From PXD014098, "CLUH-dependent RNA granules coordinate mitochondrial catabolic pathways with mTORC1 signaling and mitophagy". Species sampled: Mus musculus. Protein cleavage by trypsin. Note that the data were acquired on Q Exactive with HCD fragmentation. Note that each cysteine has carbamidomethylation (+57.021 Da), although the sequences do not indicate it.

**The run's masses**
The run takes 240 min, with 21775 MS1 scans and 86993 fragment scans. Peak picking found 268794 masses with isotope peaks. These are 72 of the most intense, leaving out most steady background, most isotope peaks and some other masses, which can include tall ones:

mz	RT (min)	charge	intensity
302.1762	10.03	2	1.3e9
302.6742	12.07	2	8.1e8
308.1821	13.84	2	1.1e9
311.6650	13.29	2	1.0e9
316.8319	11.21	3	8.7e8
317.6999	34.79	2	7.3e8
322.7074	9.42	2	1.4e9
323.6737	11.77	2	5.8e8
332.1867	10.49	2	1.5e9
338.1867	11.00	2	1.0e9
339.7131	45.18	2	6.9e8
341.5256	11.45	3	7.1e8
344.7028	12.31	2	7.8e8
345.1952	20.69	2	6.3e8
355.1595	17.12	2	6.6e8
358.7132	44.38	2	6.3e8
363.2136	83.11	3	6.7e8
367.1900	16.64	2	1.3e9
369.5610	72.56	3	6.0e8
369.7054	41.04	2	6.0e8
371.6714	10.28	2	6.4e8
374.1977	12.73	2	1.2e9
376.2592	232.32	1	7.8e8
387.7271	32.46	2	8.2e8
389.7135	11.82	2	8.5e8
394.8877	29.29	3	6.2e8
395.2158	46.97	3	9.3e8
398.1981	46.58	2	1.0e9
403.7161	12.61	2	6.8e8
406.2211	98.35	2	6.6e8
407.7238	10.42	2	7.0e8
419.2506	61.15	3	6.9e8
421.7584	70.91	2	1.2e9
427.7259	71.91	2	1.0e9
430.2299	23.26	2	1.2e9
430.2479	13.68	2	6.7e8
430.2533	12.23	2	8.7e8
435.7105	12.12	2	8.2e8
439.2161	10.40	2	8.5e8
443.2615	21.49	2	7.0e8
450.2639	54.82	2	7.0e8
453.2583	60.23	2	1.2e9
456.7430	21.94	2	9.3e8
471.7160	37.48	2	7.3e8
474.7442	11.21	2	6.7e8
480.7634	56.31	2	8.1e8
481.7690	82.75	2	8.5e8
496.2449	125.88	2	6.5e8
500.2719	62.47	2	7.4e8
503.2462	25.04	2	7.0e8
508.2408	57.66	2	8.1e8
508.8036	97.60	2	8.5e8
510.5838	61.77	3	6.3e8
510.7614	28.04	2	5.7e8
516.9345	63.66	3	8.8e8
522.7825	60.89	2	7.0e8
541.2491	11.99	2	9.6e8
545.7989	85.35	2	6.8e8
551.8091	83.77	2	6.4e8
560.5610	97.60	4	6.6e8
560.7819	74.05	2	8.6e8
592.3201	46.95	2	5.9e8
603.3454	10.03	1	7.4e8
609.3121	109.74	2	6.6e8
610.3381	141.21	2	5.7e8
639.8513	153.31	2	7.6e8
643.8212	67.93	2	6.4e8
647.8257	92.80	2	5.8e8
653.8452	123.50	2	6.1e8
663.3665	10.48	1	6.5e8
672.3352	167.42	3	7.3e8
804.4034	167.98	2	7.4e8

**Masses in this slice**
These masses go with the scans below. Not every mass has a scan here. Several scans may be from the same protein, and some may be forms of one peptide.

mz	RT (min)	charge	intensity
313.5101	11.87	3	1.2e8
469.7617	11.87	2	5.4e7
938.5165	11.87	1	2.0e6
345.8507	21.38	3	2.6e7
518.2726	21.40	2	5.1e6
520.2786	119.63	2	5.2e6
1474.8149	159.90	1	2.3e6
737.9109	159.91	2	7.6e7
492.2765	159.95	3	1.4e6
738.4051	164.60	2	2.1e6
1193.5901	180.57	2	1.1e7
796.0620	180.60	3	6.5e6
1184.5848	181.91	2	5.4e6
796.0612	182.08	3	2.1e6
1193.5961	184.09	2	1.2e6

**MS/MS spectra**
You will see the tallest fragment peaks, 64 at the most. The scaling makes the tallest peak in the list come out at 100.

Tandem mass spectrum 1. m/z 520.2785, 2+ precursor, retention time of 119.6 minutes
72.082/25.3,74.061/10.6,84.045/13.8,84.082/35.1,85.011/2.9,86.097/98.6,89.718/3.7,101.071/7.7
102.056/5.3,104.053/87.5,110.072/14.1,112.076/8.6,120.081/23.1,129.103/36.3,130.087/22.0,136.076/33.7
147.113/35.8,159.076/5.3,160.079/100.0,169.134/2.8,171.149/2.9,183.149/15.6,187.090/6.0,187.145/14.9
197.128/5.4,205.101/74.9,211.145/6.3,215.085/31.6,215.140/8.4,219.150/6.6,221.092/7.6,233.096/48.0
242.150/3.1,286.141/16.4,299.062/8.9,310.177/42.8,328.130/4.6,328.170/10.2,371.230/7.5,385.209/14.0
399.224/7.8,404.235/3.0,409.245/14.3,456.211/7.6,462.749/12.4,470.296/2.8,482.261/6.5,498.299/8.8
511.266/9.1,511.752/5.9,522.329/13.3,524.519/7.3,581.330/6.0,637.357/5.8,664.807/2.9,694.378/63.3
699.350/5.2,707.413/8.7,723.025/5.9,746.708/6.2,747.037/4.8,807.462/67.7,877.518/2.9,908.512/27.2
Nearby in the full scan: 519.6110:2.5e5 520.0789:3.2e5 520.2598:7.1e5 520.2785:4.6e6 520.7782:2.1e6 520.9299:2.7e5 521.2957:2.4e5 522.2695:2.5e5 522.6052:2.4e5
Peptide call: MTLGDIVYK (secure)
From: Fatty acid-binding protein, liver (Fabp1, P12710)
Peak identities: y(1) at 147.113 | y(2) at 310.177 | y(3) at 409.245 | y(4) at 522.329 | y(5) at 637.357 | y(6) at 694.378 | y(7) at 807.462 | y(7)(2+) at 404.235 | y(8) at 908.512 | b(2) at 233.096 | y(1)-18 at 129.103 | y(1)-17 at 130.087 | b(2)-18 at 215.085 | b(3)-18 at 328.170 | a(2) at 205.101 | internal TL-28 at 187.145 | internal TL-18 at 197.128 | internal TL at 215.140 | internal LGD at 286.141 | internal GDIV at 385.209 | internal LGDI at 399.224 | V immonium at 72.082 | T immonium at 74.061 | K-17 immonium at 84.082 | L/I immonium at 86.097 | M immonium at 104.053 | Y immonium at 136.076

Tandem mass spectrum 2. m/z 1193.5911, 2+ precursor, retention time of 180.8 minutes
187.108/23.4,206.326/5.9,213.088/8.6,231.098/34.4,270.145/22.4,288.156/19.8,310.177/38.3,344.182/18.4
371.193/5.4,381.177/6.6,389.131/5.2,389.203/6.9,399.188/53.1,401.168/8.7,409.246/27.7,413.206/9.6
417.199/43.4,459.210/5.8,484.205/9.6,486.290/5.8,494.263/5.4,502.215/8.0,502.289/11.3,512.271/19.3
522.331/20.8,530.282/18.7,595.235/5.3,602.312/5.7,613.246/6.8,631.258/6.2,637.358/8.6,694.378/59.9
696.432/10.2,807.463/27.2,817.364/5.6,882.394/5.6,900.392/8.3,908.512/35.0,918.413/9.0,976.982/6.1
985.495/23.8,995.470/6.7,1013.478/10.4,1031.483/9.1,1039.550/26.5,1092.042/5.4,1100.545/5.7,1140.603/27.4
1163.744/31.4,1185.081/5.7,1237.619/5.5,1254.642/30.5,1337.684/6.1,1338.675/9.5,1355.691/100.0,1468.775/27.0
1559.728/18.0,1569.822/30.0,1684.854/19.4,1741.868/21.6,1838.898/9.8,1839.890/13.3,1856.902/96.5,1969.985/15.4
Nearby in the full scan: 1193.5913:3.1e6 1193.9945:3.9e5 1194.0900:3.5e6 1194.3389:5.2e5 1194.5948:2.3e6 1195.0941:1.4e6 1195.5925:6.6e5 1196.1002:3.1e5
Compared with scan 1, this peptide measures about 1346.63 Da heavier. The peaks in common include that scan's y(2), y(3), y(4), y(5), y(6), y(7) and y(8).
Peptide call: SVTELN(+0.98)GDTITNTMTLGDIVYK (secure)
From: Fatty acid-binding protein, liver (Fabp1, P12710)
Peak identities: y(2) at 310.177 | y(3) at 409.246 | y(4) at 522.331 | y(5) at 637.358 | y(6) at 694.378 | y(7) at 807.463 | y(8) at 908.512 | y(9) at 1039.550 | y(10) at 1140.603 | y(11) at 1254.642 | y(12) at 1355.691 | y(13) at 1468.775 | y(14) at 1569.822 | y(15) at 1684.854 | y(16) at 1741.868 | y(17) at 1856.902 | y(18) at 1969.985 | y(18)(2+) at 985.495 | y(20)(2+) at 1100.545 | b(2) at 187.108 | b(3) at 288.156 | b(4) at 417.199 | b(5) at 530.282 | b(8) at 817.364 | b(9) at 918.413 | b(10) at 1031.483 | y(11)-17 at 1237.619 | y(12)-18 at 1337.684 | y(12)-17 at 1338.675 | y(17)-18 at 1838.898 | y(18)-17(2+) at 976.982 | b(3)-18 at 270.145 | b(4)-18 at 399.188 | b(5)-18 at 512.271 | b(9)-18 at 900.392 | b(10)-18 at 1013.478 | a(4) at 389.203 | a(5) at 502.289 | p-17(2+) at 1185.081 | internal TE-18 at 213.088 | internal TE at 231.098 | internal TEL at 344.182 | internal N(+0.98)GDT at 389.131 | internal LN(+0.98)GD at 401.168 | internal TELN(+0.98) at 459.210 | y(17)-18 iso1 at 1839.890

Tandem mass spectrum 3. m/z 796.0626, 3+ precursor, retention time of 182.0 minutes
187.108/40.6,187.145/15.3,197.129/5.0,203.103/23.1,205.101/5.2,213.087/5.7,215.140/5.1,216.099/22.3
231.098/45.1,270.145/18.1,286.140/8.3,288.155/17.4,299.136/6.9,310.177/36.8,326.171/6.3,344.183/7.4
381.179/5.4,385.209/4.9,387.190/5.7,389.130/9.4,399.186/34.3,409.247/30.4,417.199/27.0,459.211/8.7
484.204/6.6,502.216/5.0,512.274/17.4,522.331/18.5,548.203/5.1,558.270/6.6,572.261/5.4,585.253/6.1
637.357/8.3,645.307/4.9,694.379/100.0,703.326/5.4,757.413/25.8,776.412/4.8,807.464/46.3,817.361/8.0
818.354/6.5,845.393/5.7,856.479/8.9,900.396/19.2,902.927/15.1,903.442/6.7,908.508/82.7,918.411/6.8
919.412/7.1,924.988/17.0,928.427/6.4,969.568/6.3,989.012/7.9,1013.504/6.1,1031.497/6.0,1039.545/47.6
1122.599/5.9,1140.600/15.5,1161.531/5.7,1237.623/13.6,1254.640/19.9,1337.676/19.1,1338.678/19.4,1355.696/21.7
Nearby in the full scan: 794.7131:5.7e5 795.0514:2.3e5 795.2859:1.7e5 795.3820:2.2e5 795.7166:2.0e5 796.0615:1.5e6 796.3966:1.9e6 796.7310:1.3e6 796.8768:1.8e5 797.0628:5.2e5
The same neutral mass as scan 2, at another charge. Shared peaks include scan 2's y(5), y(6), y(7), y(8), y(9), y(10), y(11) and y(12).
Peptide call: SVTELN(+0.98)GDTITNTMTLGDIVYK (secure)
From: Fatty acid-binding protein, liver (Fabp1, P12710)
Peak identities: y(2) at 310.177 | y(3) at 409.247 | y(4) at 522.331 | y(5) at 637.357 | y(6) at 694.379 | y(7) at 807.464 | y(8) at 908.508 | y(9) at 1039.545 | y(10) at 1140.600 | y(11) at 1254.640 | y(12) at 1355.696 | b(2) at 187.108 | b(3) at 288.155 | b(4) at 417.199 | b(6) at 645.307 | b(8) at 817.361 | b(9) at 918.411 | b(10) at 1031.497 | y(10)-18 at 1122.599 | y(11)-17 at 1237.623 | y(12)-18 at 1337.676 | y(12)-17 at 1338.678 | y(14)-18(2+) at 776.412 | b(3)-18 at 270.145 | b(4)-18 at 399.186 | b(5)-18 at 512.274 | b(9)-18 at 900.396 | internal TI-28 at 187.145 | internal TI-18 at 197.129 | internal TE-28 at 203.103 | internal TE-18 at 213.087 | internal TI at 215.140 | internal TN at 216.099 | internal TE at 231.098 | internal LN(+0.98)G at 286.140 | internal TEL-18 at 326.171 | internal TEL at 344.183 | internal GDIV at 385.209 | internal GDTI at 387.190 | internal N(+0.98)GDT at 389.130 | internal TELN(+0.98) at 459.211 | b(9) iso1 at 919.412

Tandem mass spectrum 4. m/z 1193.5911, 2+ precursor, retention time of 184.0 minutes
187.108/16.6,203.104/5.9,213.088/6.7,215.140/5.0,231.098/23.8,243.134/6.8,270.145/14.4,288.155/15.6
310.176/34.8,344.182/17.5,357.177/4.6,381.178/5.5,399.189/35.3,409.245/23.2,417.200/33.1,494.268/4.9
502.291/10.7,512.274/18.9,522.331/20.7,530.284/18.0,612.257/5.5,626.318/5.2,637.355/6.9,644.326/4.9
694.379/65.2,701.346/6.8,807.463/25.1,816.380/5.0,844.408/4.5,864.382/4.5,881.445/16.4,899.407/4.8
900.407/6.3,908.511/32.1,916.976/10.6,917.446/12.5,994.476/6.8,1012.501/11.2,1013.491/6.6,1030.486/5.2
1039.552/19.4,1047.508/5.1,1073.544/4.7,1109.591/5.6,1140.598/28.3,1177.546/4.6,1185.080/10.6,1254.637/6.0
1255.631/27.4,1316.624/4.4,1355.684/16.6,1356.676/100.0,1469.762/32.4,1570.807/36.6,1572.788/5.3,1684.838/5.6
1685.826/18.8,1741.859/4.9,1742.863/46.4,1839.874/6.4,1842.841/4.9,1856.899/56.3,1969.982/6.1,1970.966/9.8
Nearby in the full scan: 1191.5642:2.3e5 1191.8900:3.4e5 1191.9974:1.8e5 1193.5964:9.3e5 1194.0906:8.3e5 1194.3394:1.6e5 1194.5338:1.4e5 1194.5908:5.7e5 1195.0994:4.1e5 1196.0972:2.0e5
The same precursor as scan 2, but 3 min later. A modification may sit on another residue here, which would move the fragments between the two sites. The peaks in common include that scan's y(5), y(6), y(7), y(8), y(9), y(10), y(17) and y(18).
Peptide call: SVTELNGDTITN(+0.98)TMTLGDIVYK (secure)
From: Fatty acid-binding protein, liver (Fabp1, P12710)
Peak identities: y(2) at 310.176 | y(3) at 409.245 | y(4) at 522.331 | y(5) at 637.355 | y(6) at 694.379 | y(7) at 807.463 | y(8) at 908.511 | y(9) at 1039.552 | y(10) at 1140.598 | y(11) at 1255.631 | y(12) at 1356.676 | y(13) at 1469.762 | y(14) at 1570.807 | y(15) at 1685.826 | y(16) at 1742.863 | y(17) at 1856.899 | y(18) at 1969.982 | b(2) at 187.108 | b(3) at 288.155 | b(4) at 417.200 | b(5) at 530.284 | b(6) at 644.326 | b(7) at 701.346 | b(8) at 816.380 | y(17)-17 at 1839.874 | b(3)-18 at 270.145 | b(4)-18 at 399.189 | b(5)-18 at 512.274 | b(6)-18 at 626.318 | b(9)-18 at 899.407 | b(10)-18 at 1012.501 | b(10)-17 at 1013.491 | a(5) at 502.291 | p-17(2+) at 1185.080 | internal TE-28 at 203.104 | internal TE-18 at 213.088 | internal TI at 215.140 | internal TE at 231.098 | internal EL at 243.134 | internal TEL at 344.182 | internal ELN at 357.177

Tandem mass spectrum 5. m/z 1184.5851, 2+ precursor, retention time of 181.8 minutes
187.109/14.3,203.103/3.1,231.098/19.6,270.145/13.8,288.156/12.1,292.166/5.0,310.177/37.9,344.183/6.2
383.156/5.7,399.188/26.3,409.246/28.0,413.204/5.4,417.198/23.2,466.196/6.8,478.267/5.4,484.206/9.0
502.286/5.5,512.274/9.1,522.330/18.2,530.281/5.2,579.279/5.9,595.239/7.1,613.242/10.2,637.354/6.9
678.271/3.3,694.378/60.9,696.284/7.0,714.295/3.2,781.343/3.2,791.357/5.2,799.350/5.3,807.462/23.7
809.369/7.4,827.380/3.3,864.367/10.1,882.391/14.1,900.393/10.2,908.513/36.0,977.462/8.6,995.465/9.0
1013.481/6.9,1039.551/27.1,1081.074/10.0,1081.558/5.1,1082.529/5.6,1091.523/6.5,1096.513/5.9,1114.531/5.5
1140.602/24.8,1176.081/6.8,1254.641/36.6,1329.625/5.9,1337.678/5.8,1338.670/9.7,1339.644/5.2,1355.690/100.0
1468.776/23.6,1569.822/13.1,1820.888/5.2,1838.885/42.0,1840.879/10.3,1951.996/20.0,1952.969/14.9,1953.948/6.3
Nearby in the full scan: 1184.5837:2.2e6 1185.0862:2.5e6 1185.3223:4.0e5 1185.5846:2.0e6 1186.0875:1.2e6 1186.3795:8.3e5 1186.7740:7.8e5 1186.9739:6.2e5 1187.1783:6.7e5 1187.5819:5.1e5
Against scan 3, the neutral mass is about 18.01 Da lighter. Recurring here: that scan's y(5), y(6), y(7), y(8), y(9), y(10), y(11) and y(12). Moved by the same mass: that scan's b(8) to 799.350, b(9) to 900.393, b(10) to 1013.481.
Peptide call: SVTELN(-17.03)GDTITNTMTLGDIVYK (favoured)
From: Fatty acid-binding protein, liver (Fabp1, P12710), if the peptide is right
Peak identities: y(2) at 310.177 | y(3) at 409.246 | y(4) at 522.330 | y(5) at 637.354 | y(6) at 694.378 | y(7) at 807.462 | y(8) at 908.513 | y(9) at 1039.551 | y(10) at 1140.602 | y(11) at 1254.641 | y(12) at 1355.690 | y(13) at 1468.776 | y(14) at 1569.822 | y(17) at 1838.885 | b(2) at 187.109 | b(3) at 288.156 | b(4) at 417.198 | b(5) at 530.281 | b(8) at 799.350 | b(9) at 900.393 | b(10) at 1013.481 | b(11) at 1114.531 | b(13) at 1329.625 | y(2)-18 at 292.166 | y(12)-18 at 1337.678 | y(12)-17 at 1338.670 | y(17)-18 at 1820.888 | y(20)-18(2+) at 1082.529 | b(3)-18 at 270.145 | b(4)-18 at 399.188 | b(5)-18 at 512.274 | b(8)-18 at 781.343 | b(9)-18 at 882.391 | b(10)-18 at 995.465 | b(11)-18 at 1096.513 | a(5) at 502.286 | p-17(2+) at 1176.081 | internal TE-28 at 203.103 | internal TE at 231.098 | internal TEL at 344.183 | internal LN(-17.03)GD at 383.156

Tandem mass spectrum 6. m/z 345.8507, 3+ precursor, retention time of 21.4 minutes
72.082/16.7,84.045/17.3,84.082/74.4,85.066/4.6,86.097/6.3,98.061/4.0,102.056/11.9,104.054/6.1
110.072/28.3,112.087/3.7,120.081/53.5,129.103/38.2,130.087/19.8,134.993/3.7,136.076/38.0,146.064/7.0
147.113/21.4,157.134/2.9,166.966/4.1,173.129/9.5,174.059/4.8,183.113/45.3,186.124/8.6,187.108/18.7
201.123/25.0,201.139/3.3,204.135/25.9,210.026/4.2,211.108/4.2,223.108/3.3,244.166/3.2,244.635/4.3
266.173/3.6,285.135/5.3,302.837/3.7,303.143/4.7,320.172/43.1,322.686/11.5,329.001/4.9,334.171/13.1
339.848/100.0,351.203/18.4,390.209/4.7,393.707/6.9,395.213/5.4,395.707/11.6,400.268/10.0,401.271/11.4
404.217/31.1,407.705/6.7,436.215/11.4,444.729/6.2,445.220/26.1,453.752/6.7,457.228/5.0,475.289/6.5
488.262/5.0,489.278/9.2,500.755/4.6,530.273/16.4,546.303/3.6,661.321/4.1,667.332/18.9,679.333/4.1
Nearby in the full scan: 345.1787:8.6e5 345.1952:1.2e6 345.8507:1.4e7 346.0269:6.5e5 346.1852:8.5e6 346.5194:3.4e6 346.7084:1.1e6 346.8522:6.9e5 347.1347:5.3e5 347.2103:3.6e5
Peptide call: EVYRHFGK (secure)
From: Large ribosomal subunit protein eL18 (Rpl18, P35980)
Peak identities: y(1) at 147.113 | y(2) at 204.135 | y(3) at 351.203 | y(4) at 488.262 | y(4)(2+) at 244.635 | y(5)(2+) at 322.686 | y(6)(2+) at 404.217 | y(7)(2+) at 453.752 | y(7)(3+) at 302.837 | b(7)(2+) at 445.220 | y(1)-18 at 129.103 | y(1)-17 at 130.087 | y(2)-18 at 186.124 | y(2)-17 at 187.108 | y(6)-17(2+) at 395.707 | b(2)-18 at 211.108 | b(4)-18 at 530.273 | b(5)-18 at 667.332 | b(6)-18(2+) at 407.705 | b(7)-18(2+) at 436.215 | a(1) at 102.056 | a(2) at 201.123 | p-18(3+) at 339.848 | internal HF at 285.135 | internal YR at 320.172 | internal YRH at 457.228 | V immonium at 72.082 | E-18 immonium at 84.045 | K-17 immonium at 84.082 | H immonium at 110.072 | R-17 immonium at 112.087 | F immonium at 120.081 | Y immonium at 136.076

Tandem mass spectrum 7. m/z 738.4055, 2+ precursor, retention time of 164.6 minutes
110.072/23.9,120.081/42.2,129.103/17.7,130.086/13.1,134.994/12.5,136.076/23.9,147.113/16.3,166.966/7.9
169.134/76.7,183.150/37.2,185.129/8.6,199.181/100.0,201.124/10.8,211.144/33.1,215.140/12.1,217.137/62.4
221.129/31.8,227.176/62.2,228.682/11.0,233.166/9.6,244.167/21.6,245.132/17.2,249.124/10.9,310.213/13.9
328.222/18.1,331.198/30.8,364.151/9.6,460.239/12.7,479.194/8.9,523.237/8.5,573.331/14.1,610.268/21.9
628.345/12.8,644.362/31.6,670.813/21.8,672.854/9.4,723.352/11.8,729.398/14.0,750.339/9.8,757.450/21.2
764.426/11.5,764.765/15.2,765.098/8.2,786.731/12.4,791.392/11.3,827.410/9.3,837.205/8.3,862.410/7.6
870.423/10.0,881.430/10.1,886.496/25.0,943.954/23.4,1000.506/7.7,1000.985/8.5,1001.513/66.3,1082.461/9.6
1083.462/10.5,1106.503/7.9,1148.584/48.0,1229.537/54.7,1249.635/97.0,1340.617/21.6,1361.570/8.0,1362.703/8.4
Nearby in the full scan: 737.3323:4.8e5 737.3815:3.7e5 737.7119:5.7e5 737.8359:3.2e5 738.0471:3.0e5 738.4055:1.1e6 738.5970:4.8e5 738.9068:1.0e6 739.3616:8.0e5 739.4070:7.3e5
Peptide call: ILTFDQ(+0.98)LALESPK (secure)
From: Large ribosomal subunit protein eL18 (Rpl18, P35980)
Peak identities: y(1) at 147.113 | y(2) at 244.167 | y(3) at 331.198 | y(4) at 460.239 | y(5) at 573.331 | y(6) at 644.362 | y(7) at 757.450 | y(8) at 886.496 | y(9) at 1001.513 | y(10) at 1148.584 | y(11) at 1249.635 | y(12) at 1362.703 | b(2) at 227.176 | b(3) at 328.222 | y(1)-18 at 129.103 | y(1)-17 at 130.086 | y(12)-18(2+) at 672.854 | b(3)-18 at 310.213 | a(2) at 199.181 | p-18(2+) at 729.398 | internal LA at 185.129 | internal LT at 215.140 | internal TF-28 at 221.129 | internal TF at 249.124 | internal TFD at 364.151 | F immonium at 120.081

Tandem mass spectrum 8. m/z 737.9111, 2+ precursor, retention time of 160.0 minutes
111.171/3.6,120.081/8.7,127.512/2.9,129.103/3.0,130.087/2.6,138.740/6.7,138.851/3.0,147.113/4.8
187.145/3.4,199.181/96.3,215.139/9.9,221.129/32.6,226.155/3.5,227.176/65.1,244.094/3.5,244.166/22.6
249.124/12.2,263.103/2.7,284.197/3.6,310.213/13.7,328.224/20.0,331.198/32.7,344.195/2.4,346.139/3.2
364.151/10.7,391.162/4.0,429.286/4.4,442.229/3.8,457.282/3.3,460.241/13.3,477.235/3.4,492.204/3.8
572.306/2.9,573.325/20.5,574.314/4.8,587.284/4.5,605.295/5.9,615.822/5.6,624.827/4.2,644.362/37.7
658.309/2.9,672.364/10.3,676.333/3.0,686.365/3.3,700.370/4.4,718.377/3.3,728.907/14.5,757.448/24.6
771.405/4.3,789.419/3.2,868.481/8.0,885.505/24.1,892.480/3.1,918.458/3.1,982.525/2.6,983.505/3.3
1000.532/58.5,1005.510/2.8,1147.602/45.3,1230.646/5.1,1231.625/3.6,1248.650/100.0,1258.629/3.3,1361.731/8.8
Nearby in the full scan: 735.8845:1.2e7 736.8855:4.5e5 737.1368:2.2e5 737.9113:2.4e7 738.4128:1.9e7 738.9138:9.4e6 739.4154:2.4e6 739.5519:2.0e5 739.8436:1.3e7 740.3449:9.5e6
Relative to scan 7, the neutral mass is about 0.99 Da lighter. The peaks in common include scan 7's b(3), y(1), y(2), y(3), y(4), y(5), y(6) and y(7). Shifted by that mass: scan 7's y(8) to 885.505, y(9) to 1000.532, y(10) to 1147.602, y(11) to 1248.650, y(12) to 1361.731.
Peptide call: ILTFDQLALESPK (secure)
From: Large ribosomal subunit protein eL18 (Rpl18, P35980)
Peak identities: y(1) at 147.113 | y(2) at 244.166 | y(3) at 331.198 | y(4) at 460.241 | y(5) at 573.325 | y(6) at 644.362 | y(7) at 757.448 | y(8) at 885.505 | y(9) at 1000.532 | y(10) at 1147.602 | y(11) at 1248.650 | y(11)(2+) at 624.827 | y(12) at 1361.731 | b(2) at 227.176 | b(3) at 328.224 | b(6) at 718.377 | y(1)-18 at 129.103 | y(1)-17 at 130.087 | y(2)-18 at 226.155 | y(4)-18 at 442.229 | y(8)-17 at 868.481 | y(9)-18 at 982.525 | y(9)-17 at 983.505 | y(11)-18 at 1230.646 | y(11)-17 at 1231.625 | y(11)-18(2+) at 615.822 | y(12)-18(2+) at 672.364 | b(3)-18 at 310.213 | b(4)-18 at 457.282 | b(5)-18 at 572.306 | b(6)-18 at 700.370 | a(2) at 199.181 | p-18(2+) at 728.907 | internal LT-28 at 187.145 | internal LT at 215.139 | internal TF-28 at 221.129 | internal DQ at 244.094 | internal TF at 249.124 | internal FD at 263.103 | internal TFD-18 at 346.139 | internal TFD at 364.151 | internal FDQ at 391.162 | internal LTFD at 477.235 | F immonium at 120.081

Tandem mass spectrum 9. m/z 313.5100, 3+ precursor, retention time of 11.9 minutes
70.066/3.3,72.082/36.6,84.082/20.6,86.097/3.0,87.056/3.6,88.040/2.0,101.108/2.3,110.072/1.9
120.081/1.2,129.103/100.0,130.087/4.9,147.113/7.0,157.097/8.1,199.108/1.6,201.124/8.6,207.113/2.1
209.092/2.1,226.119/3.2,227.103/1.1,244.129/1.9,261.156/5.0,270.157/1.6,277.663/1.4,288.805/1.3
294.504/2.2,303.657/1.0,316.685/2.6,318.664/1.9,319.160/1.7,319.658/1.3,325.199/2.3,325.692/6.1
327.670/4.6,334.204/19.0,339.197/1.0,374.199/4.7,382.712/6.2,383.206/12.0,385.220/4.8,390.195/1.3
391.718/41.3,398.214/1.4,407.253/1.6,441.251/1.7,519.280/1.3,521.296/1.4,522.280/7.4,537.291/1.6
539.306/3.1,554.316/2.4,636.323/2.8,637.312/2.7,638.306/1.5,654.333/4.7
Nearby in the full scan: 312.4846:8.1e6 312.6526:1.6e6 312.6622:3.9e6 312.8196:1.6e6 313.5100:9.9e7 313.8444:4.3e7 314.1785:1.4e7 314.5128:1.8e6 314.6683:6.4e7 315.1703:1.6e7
Peptide call: GVDIRHNK (secure)
From: Large ribosomal subunit protein eL18 (Rpl18, P35980)
Peak identities: y(1) at 147.113 | y(2) at 261.156 | y(3) at 398.214 | y(4) at 554.316 | y(4)(2+) at 277.663 | y(5)(2+) at 334.204 | y(6)(2+) at 391.718 | y(7)(2+) at 441.251 | y(7)(3+) at 294.504 | b(2) at 157.097 | y(1)-17 at 130.087 | y(4)-17 at 537.291 | y(5)-17(2+) at 325.692 | y(6)-18(2+) at 382.712 | y(6)-17(2+) at 383.206 | a(2) at 129.103 | a(3) at 244.129 | internal DIR at 385.220 | internal IRH at 407.253 | internal IRHN at 521.296 | internal DIRH at 522.280 | V immonium at 72.082 | K-17 immonium at 84.082 | L/I immonium at 86.097 | N immonium at 87.056 | D immonium at 88.040 | K immonium at 101.108 | H immonium at 110.072

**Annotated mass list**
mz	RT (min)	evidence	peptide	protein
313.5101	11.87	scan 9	GVDIRHNK	Rpl18
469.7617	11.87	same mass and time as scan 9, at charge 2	GVDIRHNK	Rpl18
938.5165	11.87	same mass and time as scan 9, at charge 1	GVDIRHNK	Rpl18
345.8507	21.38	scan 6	EVYRHFGK	Rpl18
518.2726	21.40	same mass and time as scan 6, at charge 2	EVYRHFGK	Rpl18
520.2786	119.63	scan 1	MTLGDIVYK	Fabp1
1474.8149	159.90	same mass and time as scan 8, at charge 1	ILTFDQLALESPK	Rpl18
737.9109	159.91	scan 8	ILTFDQLALESPK	Rpl18
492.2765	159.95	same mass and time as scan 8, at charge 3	ILTFDQLALESPK	Rpl18
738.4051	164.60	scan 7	ILTFDQ(+0.98)LALESPK	Rpl18
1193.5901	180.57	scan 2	SVTELN(+0.98)GDTITNTMTLGDIVYK	Fabp1
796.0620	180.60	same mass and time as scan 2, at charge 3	SVTELN(+0.98)GDTITNTMTLGDIVYK	Fabp1
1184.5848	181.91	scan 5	SVTELN(-17.03)GDTITNTMTLGDIVYK (uncertain)	Fabp1, if the peptide is right
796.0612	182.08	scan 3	SVTELN(+0.98)GDTITNTMTLGDIVYK	Fabp1
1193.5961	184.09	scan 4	SVTELNGDTITN(+0.98)TMTLGDIVYK	Fabp1

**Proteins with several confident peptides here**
- Scans 1, 2, 3 and 4: 2 peptides of Fatty acid-binding protein, liver (Fabp1, P12710). These scans cover residues 100-121 of its 127 residues. Scan 5 may belong here too.
- Scans 6, 7, 8 and 9: 3 peptides of Large ribosomal subunit protein eL18 (Rpl18, P35980). These scans cover residues 2-9, 120-132 and 147-154 of its 188 residues.